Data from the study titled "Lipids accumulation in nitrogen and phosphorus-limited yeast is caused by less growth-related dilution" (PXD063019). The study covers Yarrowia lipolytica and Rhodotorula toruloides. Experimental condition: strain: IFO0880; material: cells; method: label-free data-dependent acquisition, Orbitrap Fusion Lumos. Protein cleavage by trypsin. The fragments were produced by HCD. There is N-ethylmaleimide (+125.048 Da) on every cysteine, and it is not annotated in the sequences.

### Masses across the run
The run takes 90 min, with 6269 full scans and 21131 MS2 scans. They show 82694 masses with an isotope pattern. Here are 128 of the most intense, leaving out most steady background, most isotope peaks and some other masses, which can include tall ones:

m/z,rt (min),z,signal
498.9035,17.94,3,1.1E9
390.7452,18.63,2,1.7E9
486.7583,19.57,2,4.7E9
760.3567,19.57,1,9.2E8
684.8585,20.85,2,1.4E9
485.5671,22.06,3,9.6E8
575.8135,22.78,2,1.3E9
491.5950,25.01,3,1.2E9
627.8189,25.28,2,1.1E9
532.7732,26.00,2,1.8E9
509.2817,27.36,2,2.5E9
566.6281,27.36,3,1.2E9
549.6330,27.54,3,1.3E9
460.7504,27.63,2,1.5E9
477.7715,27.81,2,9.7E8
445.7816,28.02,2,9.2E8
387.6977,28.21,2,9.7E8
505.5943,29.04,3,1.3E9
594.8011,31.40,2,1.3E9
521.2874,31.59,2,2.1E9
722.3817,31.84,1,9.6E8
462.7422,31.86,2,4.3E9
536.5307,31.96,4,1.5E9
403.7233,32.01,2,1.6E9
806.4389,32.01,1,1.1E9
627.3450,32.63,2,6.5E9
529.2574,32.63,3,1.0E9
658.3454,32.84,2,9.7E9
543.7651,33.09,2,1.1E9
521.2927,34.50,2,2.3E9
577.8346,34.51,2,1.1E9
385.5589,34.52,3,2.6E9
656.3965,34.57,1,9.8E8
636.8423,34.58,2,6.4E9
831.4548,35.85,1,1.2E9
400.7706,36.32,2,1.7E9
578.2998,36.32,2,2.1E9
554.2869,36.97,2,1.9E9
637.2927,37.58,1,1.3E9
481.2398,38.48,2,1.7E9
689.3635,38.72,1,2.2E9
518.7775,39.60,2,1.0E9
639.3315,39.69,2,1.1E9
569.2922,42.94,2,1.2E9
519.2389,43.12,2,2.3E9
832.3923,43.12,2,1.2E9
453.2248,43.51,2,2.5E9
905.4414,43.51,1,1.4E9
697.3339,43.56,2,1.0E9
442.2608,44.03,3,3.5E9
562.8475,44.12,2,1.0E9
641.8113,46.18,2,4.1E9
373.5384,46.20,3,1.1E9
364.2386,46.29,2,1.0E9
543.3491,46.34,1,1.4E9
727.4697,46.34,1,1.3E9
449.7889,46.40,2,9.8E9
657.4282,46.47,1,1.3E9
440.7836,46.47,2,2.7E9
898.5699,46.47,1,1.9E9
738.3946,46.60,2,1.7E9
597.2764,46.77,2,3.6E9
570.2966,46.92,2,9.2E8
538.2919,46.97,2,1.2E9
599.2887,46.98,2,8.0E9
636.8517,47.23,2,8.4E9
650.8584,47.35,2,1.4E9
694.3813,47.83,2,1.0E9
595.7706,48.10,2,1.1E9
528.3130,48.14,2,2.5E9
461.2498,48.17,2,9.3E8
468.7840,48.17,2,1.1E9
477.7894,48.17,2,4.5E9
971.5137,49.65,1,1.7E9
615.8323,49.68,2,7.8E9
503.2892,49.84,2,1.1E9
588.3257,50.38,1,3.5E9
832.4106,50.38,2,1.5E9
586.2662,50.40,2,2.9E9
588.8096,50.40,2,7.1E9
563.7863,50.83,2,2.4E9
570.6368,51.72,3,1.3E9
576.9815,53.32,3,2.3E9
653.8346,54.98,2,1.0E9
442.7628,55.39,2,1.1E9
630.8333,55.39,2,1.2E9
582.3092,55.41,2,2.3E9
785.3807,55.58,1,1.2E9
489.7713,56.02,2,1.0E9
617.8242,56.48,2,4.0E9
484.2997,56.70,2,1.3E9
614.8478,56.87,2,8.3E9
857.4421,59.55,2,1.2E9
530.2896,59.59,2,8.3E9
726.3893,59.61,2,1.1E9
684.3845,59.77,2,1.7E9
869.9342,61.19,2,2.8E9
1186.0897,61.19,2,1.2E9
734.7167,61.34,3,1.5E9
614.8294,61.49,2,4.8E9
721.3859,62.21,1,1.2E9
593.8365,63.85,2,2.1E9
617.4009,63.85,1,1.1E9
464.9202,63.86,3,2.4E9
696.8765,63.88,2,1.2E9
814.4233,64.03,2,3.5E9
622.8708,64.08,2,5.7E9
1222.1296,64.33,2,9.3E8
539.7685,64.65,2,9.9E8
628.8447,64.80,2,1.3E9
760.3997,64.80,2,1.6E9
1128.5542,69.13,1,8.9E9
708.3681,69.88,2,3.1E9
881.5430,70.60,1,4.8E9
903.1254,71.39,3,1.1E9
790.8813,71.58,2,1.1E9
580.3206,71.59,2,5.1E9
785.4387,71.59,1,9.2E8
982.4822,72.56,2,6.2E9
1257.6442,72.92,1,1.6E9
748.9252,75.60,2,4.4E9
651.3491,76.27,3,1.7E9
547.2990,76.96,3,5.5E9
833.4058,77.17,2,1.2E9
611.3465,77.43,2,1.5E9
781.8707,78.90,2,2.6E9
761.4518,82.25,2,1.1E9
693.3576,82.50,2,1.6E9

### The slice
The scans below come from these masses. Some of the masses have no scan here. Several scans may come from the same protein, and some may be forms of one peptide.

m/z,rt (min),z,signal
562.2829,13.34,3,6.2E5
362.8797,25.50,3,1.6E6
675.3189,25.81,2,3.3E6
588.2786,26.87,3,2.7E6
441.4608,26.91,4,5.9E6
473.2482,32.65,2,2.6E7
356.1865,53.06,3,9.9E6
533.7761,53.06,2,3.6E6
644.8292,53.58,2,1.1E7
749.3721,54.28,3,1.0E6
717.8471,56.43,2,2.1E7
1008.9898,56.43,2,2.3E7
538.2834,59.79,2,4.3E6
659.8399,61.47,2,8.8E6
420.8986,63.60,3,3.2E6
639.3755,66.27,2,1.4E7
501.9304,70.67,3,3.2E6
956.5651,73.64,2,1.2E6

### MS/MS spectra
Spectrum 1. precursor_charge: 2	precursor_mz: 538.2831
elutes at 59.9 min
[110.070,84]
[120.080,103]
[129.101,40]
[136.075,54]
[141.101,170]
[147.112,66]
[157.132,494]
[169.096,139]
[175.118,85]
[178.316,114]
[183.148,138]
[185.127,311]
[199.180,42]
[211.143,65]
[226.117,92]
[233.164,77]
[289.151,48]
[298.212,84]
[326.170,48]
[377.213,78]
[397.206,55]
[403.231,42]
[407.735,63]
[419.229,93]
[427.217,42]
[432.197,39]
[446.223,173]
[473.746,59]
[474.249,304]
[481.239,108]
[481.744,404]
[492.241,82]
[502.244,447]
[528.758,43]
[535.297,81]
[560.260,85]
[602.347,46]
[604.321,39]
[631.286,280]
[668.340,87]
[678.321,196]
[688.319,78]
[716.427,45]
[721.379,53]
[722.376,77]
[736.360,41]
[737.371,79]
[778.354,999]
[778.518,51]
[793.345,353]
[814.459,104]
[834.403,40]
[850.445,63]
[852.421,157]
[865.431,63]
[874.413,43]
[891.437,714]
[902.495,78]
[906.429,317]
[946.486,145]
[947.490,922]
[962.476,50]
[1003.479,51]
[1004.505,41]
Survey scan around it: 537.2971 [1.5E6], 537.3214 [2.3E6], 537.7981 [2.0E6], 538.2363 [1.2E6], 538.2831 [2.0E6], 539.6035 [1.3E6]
Peptide: ALIFCQQK (prob. 0.99)
Peak assignments: 778.35 (y5), 891.44 (y6), 157.13 (a2), 185.13 (b2), 631.29 (y4), 446.22 (y6^2), 120.08 (imm(F)), 298.21 (b3), 147.11 (y1), 874.41 (y6-NH3), 403.23 (y3), 129.10 (y1-H2O)

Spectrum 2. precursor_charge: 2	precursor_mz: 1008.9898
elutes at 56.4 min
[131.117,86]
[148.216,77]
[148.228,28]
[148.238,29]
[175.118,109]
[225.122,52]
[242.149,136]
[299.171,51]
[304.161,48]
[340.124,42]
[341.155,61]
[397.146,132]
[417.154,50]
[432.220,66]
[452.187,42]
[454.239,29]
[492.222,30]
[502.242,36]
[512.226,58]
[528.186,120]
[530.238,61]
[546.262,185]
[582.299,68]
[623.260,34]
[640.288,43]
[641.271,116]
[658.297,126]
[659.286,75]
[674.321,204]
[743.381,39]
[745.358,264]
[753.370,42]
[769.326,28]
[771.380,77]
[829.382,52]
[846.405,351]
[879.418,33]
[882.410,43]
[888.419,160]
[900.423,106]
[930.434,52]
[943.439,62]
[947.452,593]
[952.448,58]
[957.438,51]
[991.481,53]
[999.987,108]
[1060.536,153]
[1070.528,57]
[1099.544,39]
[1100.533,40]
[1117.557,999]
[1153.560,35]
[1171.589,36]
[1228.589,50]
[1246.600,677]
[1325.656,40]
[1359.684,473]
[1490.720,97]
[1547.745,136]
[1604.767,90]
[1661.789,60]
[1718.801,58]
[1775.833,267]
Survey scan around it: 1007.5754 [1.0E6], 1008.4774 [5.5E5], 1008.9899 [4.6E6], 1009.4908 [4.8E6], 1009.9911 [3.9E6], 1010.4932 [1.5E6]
Peptide: LQGGGGGMLEGLTTAQNQER (prob. 0.99)
Peak assignments: 1117.56 (y10), 1246.60 (y11), 947.45 (y8), 1359.68 (y12), 846.41 (y7), 1775.83 (y18), 745.36 (y6), 674.32 (y5), 546.26 (y4), 888.42 (y18^2), 1060.54 (y9), 242.15 (b2), 1547.75 (y14), 658.30 (b8), 641.27 (b8-NH3), 175.12 (y1), 999.99 (parent-H2O^2), 900.42 (b10), 1490.72 (y13), 1604.77 (y15), 771.38 (b9), 432.22 (y3), 943.44 (y19-H2O^2), 1661.79 (y16), 952.45 (y19^2), 1718.80 (y17), 1070.53 (b12), 930.43 (y8-NH3), 829.38 (y7-NH3), 225.12 (b2-NH3), 957.44 (b11), 299.17 (b3), 1228.59 (y11-H2O), 304.16 (y2), 640.29 (b8-H2O), 882.41 (b10-H2O), 753.37 (b9-H2O), 1100.53 (y10-NH3), 1325.66 (b15-H2O), 1099.54 (y10-H2O), 743.38 (a9), 1153.56 (b13-H2O), 879.42 (y18-H2O^2)

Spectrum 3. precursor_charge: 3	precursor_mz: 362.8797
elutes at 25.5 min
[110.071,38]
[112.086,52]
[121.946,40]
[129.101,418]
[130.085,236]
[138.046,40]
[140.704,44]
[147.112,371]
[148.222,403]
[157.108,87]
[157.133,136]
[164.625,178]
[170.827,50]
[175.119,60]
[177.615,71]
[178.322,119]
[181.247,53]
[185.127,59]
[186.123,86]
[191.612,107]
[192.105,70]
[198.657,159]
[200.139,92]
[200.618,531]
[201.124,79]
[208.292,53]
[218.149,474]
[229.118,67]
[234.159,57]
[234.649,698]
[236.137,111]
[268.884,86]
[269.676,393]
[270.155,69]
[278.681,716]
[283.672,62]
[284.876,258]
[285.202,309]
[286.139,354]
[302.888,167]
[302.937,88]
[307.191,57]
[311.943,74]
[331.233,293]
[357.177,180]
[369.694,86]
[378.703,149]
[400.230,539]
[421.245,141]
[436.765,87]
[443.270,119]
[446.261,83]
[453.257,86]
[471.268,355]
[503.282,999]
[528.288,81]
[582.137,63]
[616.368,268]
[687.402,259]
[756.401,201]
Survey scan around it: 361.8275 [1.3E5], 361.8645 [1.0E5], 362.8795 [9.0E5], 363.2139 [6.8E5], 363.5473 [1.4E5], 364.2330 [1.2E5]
Peptide: RKDALGDLAK (prob. 0.99)
Peak assignments: 503.28 (y5), 400.23 (b3), 200.62 (b3^2), 218.15 (y2), 129.10 (y1-H2O), 147.11 (y1), 471.27 (b4), 286.14 (int LGD), 285.20 (b2), 331.23 (y3), 616.37 (y6), 687.40 (y7), 130.09 (y1-NH3), 756.40 (b7), 357.18 (int DALG), 378.70 (b7^2), 157.13 (int AL-CO), 443.27 (a4), 236.14 (b4^2), 191.61 (b3-H2O^2), 200.14 (y2-H2O), 369.69 (b7-H2O^2), 453.26 (b4-H2O), 446.26 (y4), 201.12 (y2-NH3), 192.11 (b3-NH3^2), 229.12 (int DL), 283.67 (b5-H2O^2), 185.13 (int AL), 112.09 (imm(R-NH3))

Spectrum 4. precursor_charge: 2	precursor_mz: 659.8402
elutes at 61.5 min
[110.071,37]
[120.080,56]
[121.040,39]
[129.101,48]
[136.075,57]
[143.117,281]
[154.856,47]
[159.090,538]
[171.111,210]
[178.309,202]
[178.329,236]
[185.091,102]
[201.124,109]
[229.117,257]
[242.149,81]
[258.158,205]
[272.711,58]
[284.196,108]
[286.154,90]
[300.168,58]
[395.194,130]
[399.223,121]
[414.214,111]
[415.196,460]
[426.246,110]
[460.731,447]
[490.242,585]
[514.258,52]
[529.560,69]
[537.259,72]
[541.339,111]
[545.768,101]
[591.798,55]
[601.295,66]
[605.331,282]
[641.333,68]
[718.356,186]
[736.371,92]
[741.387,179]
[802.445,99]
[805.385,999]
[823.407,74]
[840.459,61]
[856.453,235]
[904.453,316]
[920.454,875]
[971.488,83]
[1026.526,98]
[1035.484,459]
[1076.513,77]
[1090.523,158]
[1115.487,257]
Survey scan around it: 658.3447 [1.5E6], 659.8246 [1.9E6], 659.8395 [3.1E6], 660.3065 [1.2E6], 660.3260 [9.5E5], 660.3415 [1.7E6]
Peptide: GLIDPSMPITM(ox)K (prob. 0.99)
Peak assignments: 805.39 (y7-H2O), 920.45 (y8), 1035.48 (y9), 460.73 (y8^2), 605.33 (y5), 143.12 (a2), 856.45 (y8-CH4SO), 171.11 (b2), 718.36 (y6-H2O), 395.19 (y3), 399.22 (b4), 284.20 (b3), 185.09 (int PS), 736.37 (y6), 971.49 (y9-CH4SO), 823.41 (y7), 129.10 (y1-H2O)
Probable co-eluting peptide: VEWVSIDPAM(ox)R/2 at m/z 659.83, with 229.12 (b2), 415.20 (b3), 490.24 (y4), 601.30 (b5), 904.45 (y8)

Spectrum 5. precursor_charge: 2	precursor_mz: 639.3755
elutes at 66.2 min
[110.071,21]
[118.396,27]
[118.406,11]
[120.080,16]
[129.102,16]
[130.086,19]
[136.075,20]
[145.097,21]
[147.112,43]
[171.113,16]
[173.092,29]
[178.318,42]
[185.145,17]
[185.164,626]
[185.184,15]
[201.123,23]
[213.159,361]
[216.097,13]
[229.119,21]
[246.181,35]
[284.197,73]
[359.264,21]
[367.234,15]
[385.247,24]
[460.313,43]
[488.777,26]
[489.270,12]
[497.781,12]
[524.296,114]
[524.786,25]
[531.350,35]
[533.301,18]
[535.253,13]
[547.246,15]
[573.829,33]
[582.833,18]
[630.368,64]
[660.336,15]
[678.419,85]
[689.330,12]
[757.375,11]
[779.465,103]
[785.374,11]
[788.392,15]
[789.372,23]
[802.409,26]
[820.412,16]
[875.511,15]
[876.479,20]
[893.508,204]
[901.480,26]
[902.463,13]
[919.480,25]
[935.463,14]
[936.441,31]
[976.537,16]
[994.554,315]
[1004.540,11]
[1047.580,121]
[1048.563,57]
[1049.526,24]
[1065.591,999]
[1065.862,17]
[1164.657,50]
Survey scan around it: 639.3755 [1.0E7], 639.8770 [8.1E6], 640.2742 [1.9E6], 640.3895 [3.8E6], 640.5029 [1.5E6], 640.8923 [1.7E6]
Peptide: LVATNTFATLVK (prob. 0.99)
Peak assignments: 1065.59 (y10), 185.16 (a2), 213.16 (b2), 994.55 (y9), 893.51 (y8), 1047.58 (y10-H2O), 524.30 (y10-H2O^2), 779.47 (y7), 678.42 (y6), 284.20 (b3), 630.37 (parent-H2O^2), 1048.56 (y10-NH3), 1164.66 (y11), 460.31 (y4), 147.11 (y1), 531.35 (y5), 246.18 (y2), 573.83 (y11-H2O^2), 173.09 (int AT), 488.78 (y9-H2O^2), 901.48 (b9-H2O), 524.79 (y10-NH3^2), 919.48 (b9), 385.25 (b4), 145.10 (int AT-CO), 359.26 (y3), 876.48 (y8-NH3), 130.09 (y1-NH3), 582.83 (y11^2), 533.30 (y10^2), 120.08 (imm(F)), 976.54 (y9-H2O), 129.10 (y1-H2O), 171.11 (int VA), 367.23 (b4-H2O), 216.10 (int TN), 902.46 (b9-NH3), 489.27 (y9-NH3^2), 497.78 (y9^2)

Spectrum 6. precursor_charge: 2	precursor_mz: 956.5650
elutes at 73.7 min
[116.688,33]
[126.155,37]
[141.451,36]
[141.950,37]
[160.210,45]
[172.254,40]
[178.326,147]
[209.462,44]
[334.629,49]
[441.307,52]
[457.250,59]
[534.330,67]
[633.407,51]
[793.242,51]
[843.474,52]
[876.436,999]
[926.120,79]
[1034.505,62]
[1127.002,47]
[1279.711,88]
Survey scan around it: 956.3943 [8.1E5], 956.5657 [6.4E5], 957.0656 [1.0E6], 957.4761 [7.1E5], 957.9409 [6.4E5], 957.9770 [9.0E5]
Peptide: LIHLGVPTAQLSEPVPLK (prob. 0.60)
Peak assignments: 1279.71 (y12), 534.33 (b5), 843.47 (y16^2), 633.41 (b6)

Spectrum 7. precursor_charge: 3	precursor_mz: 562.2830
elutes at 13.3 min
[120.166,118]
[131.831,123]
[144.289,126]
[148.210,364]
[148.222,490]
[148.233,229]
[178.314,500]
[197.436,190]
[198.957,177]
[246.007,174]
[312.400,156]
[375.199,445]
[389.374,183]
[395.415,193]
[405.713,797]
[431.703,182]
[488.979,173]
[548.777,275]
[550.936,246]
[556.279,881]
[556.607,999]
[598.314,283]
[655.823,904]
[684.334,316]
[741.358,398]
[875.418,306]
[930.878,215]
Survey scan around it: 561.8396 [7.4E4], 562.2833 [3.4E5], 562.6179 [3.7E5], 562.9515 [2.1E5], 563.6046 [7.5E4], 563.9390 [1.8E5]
Peptide: unassigned

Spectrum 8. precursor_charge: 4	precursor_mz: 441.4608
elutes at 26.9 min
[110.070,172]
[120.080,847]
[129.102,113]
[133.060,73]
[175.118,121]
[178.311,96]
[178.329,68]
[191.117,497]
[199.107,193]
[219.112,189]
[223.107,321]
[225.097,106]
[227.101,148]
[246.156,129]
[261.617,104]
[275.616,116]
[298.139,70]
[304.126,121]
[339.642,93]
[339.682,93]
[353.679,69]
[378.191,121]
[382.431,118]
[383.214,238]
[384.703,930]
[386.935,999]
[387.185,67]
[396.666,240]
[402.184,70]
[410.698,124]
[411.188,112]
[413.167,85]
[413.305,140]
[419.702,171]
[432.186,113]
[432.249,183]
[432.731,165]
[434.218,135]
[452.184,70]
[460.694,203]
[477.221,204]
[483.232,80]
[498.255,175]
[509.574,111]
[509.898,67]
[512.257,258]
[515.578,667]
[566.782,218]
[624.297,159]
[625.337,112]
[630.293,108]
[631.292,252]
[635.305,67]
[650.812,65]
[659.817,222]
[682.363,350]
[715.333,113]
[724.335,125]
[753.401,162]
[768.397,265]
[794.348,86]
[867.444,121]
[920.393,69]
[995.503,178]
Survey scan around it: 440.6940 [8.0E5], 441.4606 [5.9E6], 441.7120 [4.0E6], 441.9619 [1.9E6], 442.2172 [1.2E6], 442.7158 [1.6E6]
Peptide: FAPEAN(deam)HGANAGLEHAR (prob. 0.98)
Peak assignments: 386.94 (y15^4), 120.08 (imm(F)), 515.58 (y15^3), 191.12 (a2), 682.36 (y6), 512.26 (y4), 383.21 (y3), 659.82 (y13^2), 566.78 (y11^2), 199.11 (int PE-CO), 219.11 (b2), 995.50 (y10), 498.26 (y10^2), 110.07 (imm(H)), 753.40 (y7), 624.30 (y12^2), 227.10 (int PE), 434.22 (y8^2), 246.16 (y2), 724.34 (y14^2), 175.12 (y1), 867.44 (y8), 378.19 (y11^3), 715.33 (y14-H2O^2), 625.34 (y5), 413.17 (int PEAN(deam)), 483.23 (y14^3), 298.14 (int APE), 387.19 (y15^4 13C), 650.81 (y13-H2O^2)

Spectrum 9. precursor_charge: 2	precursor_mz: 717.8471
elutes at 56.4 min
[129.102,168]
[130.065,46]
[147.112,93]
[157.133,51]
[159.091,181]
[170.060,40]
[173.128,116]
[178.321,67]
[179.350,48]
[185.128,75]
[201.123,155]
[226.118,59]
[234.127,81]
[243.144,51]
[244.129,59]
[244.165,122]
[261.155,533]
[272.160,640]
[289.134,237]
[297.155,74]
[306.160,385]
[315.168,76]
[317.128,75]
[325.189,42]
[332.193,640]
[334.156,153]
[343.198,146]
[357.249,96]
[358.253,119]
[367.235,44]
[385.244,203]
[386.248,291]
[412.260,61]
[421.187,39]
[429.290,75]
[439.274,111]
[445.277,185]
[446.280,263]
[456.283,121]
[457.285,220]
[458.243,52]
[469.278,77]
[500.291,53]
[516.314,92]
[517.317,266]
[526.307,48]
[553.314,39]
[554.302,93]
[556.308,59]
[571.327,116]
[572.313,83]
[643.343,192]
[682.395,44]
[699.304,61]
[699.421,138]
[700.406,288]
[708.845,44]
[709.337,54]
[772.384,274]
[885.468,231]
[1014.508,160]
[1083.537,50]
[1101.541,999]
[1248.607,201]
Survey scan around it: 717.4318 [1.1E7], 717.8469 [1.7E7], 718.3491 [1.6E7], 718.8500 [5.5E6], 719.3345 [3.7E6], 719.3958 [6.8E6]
Peptide: WFSQ(deam)LESSGPAPK (prob. 0.99)
Peak assignments: 1101.54 (y11), 306.16 (a2), 772.38 (y8), 885.47 (y9), 1248.61 (y12), 643.34 (y7), 159.09 (imm(W)), 129.10 (y1-H2O), 1014.51 (y10), 334.16 (b2), 244.17 (y2), 147.11 (y1), 469.28 (y5), 412.26 (y4), 226.12 (int GPA), 556.31 (y6), 709.34 (parent-NH3^2), 1083.54 (y11-H2O), 708.85 (parent-H2O^2), 421.19 (b3)

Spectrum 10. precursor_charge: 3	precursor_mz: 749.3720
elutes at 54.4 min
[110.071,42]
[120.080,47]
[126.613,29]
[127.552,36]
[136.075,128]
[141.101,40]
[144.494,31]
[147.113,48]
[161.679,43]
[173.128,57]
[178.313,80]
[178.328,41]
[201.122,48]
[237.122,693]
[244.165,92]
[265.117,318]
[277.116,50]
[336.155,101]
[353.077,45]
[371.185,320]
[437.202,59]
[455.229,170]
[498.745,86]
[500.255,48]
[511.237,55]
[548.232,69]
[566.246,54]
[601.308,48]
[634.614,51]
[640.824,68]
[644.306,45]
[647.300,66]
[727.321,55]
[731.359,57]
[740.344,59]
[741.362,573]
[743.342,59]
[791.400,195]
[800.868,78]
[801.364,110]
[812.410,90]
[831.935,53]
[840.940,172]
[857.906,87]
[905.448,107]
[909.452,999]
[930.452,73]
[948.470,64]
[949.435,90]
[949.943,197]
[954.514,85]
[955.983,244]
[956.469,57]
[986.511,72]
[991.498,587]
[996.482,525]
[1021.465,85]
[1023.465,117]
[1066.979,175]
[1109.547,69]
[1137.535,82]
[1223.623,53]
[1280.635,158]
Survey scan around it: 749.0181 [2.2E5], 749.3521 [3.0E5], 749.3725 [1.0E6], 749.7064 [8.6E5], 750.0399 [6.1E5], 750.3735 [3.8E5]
Peptide: TYATEVSTLGNLSPAPGSTHSR (prob. 0.99)
Peak assignments: 909.45 (y9), 237.12 (a2), 991.50 (y20^2), 741.36 (y7), 996.48 (y10), 371.19 (y7^2), 265.12 (b2), 955.98 (y19^2), 791.40 (y16^2), 840.94 (y17^2), 455.23 (y9^2), 1280.64 (y13), 136.08 (imm(Y)), 905.45 (y18^2), 336.16 (b3), 812.41 (y8), 498.75 (y10^2), 1137.54 (b11), 548.23 (b5-H2O), 1109.55 (a11), 640.82 (y13^2), 647.30 (b6-H2O), 948.47 (b9-H2O), 437.20 (b4), 173.13 (int LS-CO), 566.25 (b5), 831.94 (y17-H2O^2), 1223.62 (y12), 201.12 (int LS), 500.26 (y4), 644.31 (y6), 110.07 (imm(H))

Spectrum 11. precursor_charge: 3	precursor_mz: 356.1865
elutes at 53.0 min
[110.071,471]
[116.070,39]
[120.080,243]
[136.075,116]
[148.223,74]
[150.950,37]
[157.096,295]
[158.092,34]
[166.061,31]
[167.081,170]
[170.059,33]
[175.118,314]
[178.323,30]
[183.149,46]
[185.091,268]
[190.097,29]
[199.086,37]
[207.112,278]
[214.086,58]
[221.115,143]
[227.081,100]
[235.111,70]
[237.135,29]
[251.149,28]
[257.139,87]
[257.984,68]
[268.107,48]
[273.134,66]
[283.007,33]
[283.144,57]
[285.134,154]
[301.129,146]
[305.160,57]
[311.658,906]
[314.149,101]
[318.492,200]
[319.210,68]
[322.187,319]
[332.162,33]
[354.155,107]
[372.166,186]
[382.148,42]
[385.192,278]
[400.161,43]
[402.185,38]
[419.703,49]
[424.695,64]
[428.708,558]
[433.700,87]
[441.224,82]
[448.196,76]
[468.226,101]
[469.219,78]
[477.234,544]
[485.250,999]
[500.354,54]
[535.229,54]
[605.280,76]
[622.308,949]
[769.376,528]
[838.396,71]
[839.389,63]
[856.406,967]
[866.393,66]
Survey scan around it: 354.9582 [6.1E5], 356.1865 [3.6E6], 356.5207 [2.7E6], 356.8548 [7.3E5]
Peptide: LPSFHYFR (prob. 0.99)
Peak assignments: 485.25 (y3), 856.41 (y6), 622.31 (y4), 311.66 (y4^2), 428.71 (y6^2), 477.23 (y7^2), 769.38 (y5), 110.07 (imm(H)), 322.19 (y2), 175.12 (y1), 157.10 (int PS-CO), 385.19 (y5^2), 185.09 (int PS), 120.08 (imm(F)), 318.49 (y7^3), 372.17 (int SFH), 167.08 (int PS-H2O), 285.13 (int FH), 301.13 (int HY), 136.08 (imm(Y)), 354.16 (int SFH-H2O), 314.15 (int PSF-H2O), 468.23 (y3-NH3), 257.14 (int FH-CO), 469.22 (int PSFH), 448.20 (int FHY), 605.28 (y4-NH3), 838.40 (y6-H2O), 273.13 (int HY-CO), 839.39 (y6-NH3), 305.16 (y2-NH3), 535.23 (int SFHY), 419.70 (y6-H2O^2), 183.15 (a2), 158.09 (y1-NH3), 332.16 (int PSF)

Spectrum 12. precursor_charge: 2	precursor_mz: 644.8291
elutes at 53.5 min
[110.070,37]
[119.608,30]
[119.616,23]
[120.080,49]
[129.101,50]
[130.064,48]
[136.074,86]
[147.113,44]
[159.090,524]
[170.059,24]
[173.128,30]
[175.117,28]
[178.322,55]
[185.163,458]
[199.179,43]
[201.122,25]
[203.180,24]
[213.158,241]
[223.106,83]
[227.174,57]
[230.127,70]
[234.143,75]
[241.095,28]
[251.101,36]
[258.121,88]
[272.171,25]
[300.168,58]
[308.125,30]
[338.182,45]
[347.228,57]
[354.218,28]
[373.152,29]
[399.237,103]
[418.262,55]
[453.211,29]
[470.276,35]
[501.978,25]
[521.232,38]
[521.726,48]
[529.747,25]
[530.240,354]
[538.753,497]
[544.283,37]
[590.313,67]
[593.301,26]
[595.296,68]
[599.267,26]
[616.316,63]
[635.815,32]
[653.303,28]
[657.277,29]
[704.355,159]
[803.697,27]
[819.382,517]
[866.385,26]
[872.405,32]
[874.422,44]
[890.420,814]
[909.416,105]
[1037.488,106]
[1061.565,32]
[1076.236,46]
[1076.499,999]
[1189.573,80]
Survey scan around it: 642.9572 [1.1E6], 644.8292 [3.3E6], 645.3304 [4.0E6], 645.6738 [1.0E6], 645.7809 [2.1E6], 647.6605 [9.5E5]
Peptide: VLWADNGDALSK (prob. 0.99)
Peak assignments: 1076.50 (y10), 890.42 (y9), 159.09 (imm(W)), 819.38 (y8), 538.75 (y10^2), 185.16 (a2), 530.24 (y10-NH3^2), 213.16 (b2), 704.36 (y7), 399.24 (b3), 258.12 (int WA), 1189.57 (y11), 234.14 (y2), 230.13 (int WA-CO), 595.30 (y11^2), 590.31 (y6), 300.17 (int LW), 347.23 (y3), 418.26 (y4), 129.10 (y1-H2O), 147.11 (y1), 470.28 (b4), 872.41 (y9-H2O), 173.13 (int LS-CO), 373.15 (int WAD), 529.75 (y10-H2O^2), 201.12 (int LS)

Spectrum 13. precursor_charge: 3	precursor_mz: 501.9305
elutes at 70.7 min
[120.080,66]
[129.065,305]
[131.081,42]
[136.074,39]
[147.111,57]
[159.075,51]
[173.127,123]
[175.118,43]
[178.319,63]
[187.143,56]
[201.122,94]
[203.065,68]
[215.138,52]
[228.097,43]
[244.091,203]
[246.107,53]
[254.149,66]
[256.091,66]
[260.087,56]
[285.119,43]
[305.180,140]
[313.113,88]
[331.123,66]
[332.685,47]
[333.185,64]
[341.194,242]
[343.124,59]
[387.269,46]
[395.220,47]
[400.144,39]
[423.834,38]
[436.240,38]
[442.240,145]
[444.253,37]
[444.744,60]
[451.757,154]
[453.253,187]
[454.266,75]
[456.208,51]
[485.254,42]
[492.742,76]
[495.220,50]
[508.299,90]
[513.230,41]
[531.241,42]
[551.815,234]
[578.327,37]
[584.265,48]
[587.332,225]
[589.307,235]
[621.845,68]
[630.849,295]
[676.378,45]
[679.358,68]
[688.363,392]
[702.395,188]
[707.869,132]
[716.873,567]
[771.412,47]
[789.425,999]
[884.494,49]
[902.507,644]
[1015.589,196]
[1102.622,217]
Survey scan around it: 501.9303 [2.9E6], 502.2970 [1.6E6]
Peptide: AGDSASLLSLFHGTK (prob. 0.99)
Peak assignments: 789.43 (y7), 902.51 (y8), 716.87 (y14^2), 688.36 (y13^2), 129.07 (b2), 630.85 (y12^2), 589.31 (y5), 551.82 (y10^2), 587.33 (y11^2), 1102.62 (y10), 244.09 (b3), 1015.59 (y9), 702.40 (y6), 451.76 (y8^2), 442.24 (y4), 305.18 (y3), 707.87 (y14-H2O^2), 173.13 (int SL-CO), 201.12 (int SL), 508.30 (y9^2), 313.11 (b4-H2O), 203.07 (int DS), 621.85 (y12-H2O^2), 679.36 (y13-H2O^2), 120.08 (imm(F)), 331.12 (b4), 147.11 (y1), 260.09 (int GDS), 246.11 (int SAS), 159.08 (int SA), 884.49 (y8-H2O), 584.27 (b7-H2O), 395.22 (y7^2), 771.41 (y7-H2O), 228.10 (int SAS-H2O), 131.08 (int SA-CO), 578.33 (y11-H2O^2)

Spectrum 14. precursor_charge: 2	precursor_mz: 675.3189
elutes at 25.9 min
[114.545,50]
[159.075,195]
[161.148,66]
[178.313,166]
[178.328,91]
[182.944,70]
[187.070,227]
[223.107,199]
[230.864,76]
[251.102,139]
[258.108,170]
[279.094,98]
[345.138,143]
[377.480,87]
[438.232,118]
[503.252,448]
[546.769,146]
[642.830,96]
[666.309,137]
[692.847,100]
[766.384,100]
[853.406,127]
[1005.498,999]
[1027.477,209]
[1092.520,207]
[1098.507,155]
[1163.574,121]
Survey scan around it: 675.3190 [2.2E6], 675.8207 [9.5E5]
Peptide: DAASPQQVDYQK (prob. 0.90)
Peak assignments: 1005.50 (y8), 503.25 (y8^2), 187.07 (b2), 1092.52 (y9), 159.08 (a2), 258.11 (b3), 546.77 (y9^2), 345.14 (b4), 251.10 (int DY-CO), 666.31 (parent-H2O^2), 1163.57 (y10), 438.23 (y3), 279.09 (int DY)

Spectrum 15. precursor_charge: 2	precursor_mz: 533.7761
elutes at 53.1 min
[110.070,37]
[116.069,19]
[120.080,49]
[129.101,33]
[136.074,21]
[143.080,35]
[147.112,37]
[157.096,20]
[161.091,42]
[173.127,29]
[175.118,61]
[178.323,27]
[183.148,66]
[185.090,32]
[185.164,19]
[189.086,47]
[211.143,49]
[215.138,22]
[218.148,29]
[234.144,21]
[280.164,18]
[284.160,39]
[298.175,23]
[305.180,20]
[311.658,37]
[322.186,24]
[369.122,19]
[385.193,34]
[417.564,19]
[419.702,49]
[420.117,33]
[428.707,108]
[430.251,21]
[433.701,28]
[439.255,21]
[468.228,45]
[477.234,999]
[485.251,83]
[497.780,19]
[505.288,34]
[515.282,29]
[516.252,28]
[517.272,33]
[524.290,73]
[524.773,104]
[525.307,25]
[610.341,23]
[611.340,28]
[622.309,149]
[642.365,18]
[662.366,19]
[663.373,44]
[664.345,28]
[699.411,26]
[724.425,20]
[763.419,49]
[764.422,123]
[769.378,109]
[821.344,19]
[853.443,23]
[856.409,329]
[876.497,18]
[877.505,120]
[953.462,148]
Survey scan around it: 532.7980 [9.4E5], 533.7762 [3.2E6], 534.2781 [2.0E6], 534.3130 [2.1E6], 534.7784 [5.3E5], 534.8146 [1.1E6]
The same neutral mass as scan 11, in a different charge state and at about the same time. The peaks in common include that scan's y3, y4, y4^2, y5, y5^2, y6, y6^2 and y7^2.
Peptide: LPSFHYFR (prob. 0.99)
Peak assignments: 477.23 (y7^2), 856.41 (y6), 622.31 (y4), 953.46 (y7), 769.38 (y5), 428.71 (y6^2), 524.77 (parent-H2O^2), 485.25 (y3), 183.15 (a2), 175.12 (y1), 211.14 (b2), 419.70 (y6-H2O^2), 120.08 (imm(F)), 468.23 (y3-NH3), 110.07 (imm(H)), 311.66 (y4^2), 385.19 (y5^2), 185.09 (int PS), 322.19 (y2), 298.18 (b3), 136.07 (imm(Y)), 157.10 (int PS-CO), 280.16 (b3-H2O)

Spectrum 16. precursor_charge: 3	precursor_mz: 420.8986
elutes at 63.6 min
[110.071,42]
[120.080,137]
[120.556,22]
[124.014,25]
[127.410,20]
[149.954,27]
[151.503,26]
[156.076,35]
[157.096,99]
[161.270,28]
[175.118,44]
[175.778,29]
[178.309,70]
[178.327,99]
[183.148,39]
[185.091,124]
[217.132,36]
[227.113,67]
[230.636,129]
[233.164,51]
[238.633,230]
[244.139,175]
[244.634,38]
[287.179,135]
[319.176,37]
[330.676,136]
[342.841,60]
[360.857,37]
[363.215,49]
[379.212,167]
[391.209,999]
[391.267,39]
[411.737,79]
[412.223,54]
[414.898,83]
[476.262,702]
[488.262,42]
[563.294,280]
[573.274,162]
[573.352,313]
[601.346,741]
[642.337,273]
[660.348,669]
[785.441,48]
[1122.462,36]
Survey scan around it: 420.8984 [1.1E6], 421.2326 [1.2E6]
Peptide: SRFPLPSPFGR (prob. 0.99)
Peak assignments: 391.21 (b3), 601.35 (b5), 476.26 (y4), 660.35 (y6), 573.35 (a5), 563.29 (y5), 642.34 (y6-H2O), 238.63 (y4^2), 244.14 (b2), 379.21 (y3), 120.08 (imm(F)), 330.68 (y6^2), 185.09 (int PS), 157.10 (int PS-CO), 414.90 (parent-H2O^3), 227.11 (b2-NH3), 363.22 (a3), 175.12 (y1), 488.26 (b4), 244.63 (b4^2)

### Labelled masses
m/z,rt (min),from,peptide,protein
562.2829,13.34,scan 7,not assigned,-
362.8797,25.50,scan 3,RKDALGDLAK,RHTO0S12e04016g1_1 (A0A061BAK4)
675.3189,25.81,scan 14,DAASPQQVDYQK,Peroxidase (A0A0K3CBX9)
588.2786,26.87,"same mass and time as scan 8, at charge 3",FAPEAN(deam)HGANAGLEHAR,Peroxidase (A0A0K3CBX9)
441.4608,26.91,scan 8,FAPEAN(deam)HGANAGLEHAR,Peroxidase (A0A0K3CBX9)
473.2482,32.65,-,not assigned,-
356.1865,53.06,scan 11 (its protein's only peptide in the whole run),LPSFHYFR,BY PROTMAP: gi|472586638|gb|EMS24157.1| U2-associated protein SR140 [Rhodosporidium toruloides NP11] gi|647398047|emb|CDR41640.1| RHTO0S06e03752g1_1 [Rhodosporidium toruloides] (A0A0K3C8H0) (rests on one peptide)
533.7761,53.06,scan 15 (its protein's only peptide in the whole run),LPSFHYFR,BY PROTMAP: gi|472586638|gb|EMS24157.1| U2-associated protein SR140 [Rhodosporidium toruloides NP11] gi|647398047|emb|CDR41640.1| RHTO0S06e03752g1_1 [Rhodosporidium toruloides] (A0A0K3C8H0) (rests on one peptide)
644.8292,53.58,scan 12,VLWADNGDALSK,phosphoinositide 5-phosphatase (A0A2T0A6Y6)
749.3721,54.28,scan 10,TYATEVSTLGNLSPAPGSTHSR,Ribosomal protein L18e/L15P (A0A2T0AIR1)
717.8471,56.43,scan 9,WFSQ(deam)LESSGPAPK,RHTO0S12e04016g1_1 (A0A061BAK4)
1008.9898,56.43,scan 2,LQGGGGGMLEGLTTAQNQER,TATA-binding protein-associated factor mot1 (A0A2T0AIX6)
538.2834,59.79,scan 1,ALIFCQQK,TATA-binding protein-associated factor mot1 (A0A2T0AIX6)
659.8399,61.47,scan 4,GLIDPSMPITM(ox)K,Ribosomal protein L18e/L15P (A0A2T0AIR1)
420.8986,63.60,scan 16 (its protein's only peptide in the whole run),SRFPLPSPFGR,Roadblock/LAMTOR2 domain-containing protein (A0A0K3CD98) (rests on one peptide)
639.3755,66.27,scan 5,LVATNTFATLVK,TATA-binding protein-associated factor mot1 (A0A2T0AIX6)
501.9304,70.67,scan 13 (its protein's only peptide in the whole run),AGDSASLLSLFHGTK,Proteophosphoglycan ppg4 (A0A0K3CD37) (rests on one peptide)
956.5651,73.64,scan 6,LIHLGVPTAQLSEPVPLK (uncertain),"Peroxidase (A0A0K3CBX9), if the peptide is right"

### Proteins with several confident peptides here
- Scans 1, 2 and 5: 3 peptides of TATA-binding protein-associated factor mot1 (AAT19DRAFT_9017, A0A2T0AIX6). These scans cover residues 455-474, 1339-1350 and 1771-1778 of its 1973 residues.
- Scans 3 and 9: 2 peptides of RHTO0S12e04016g1_1 (FGENESH: predicted gene_14.100, A0A061BAK4). These scans cover residues 35-47 and 138-147 of its 151 residues.
- Scans 4 and 10: 2 peptides of Ribosomal protein L18e/L15P (AAT19DRAFT_8950, A0A2T0AIR1). These scans cover residues 60-81 and 155-166 of its 310 residues.
- Scans 8 and 14: 2 peptides of Peroxidase (FGENESH: predicted gene_3.362, A0A0K3CBX9). These scans cover residues 79-90 and 140-156 of its 364 residues. Scan 6 may belong here too.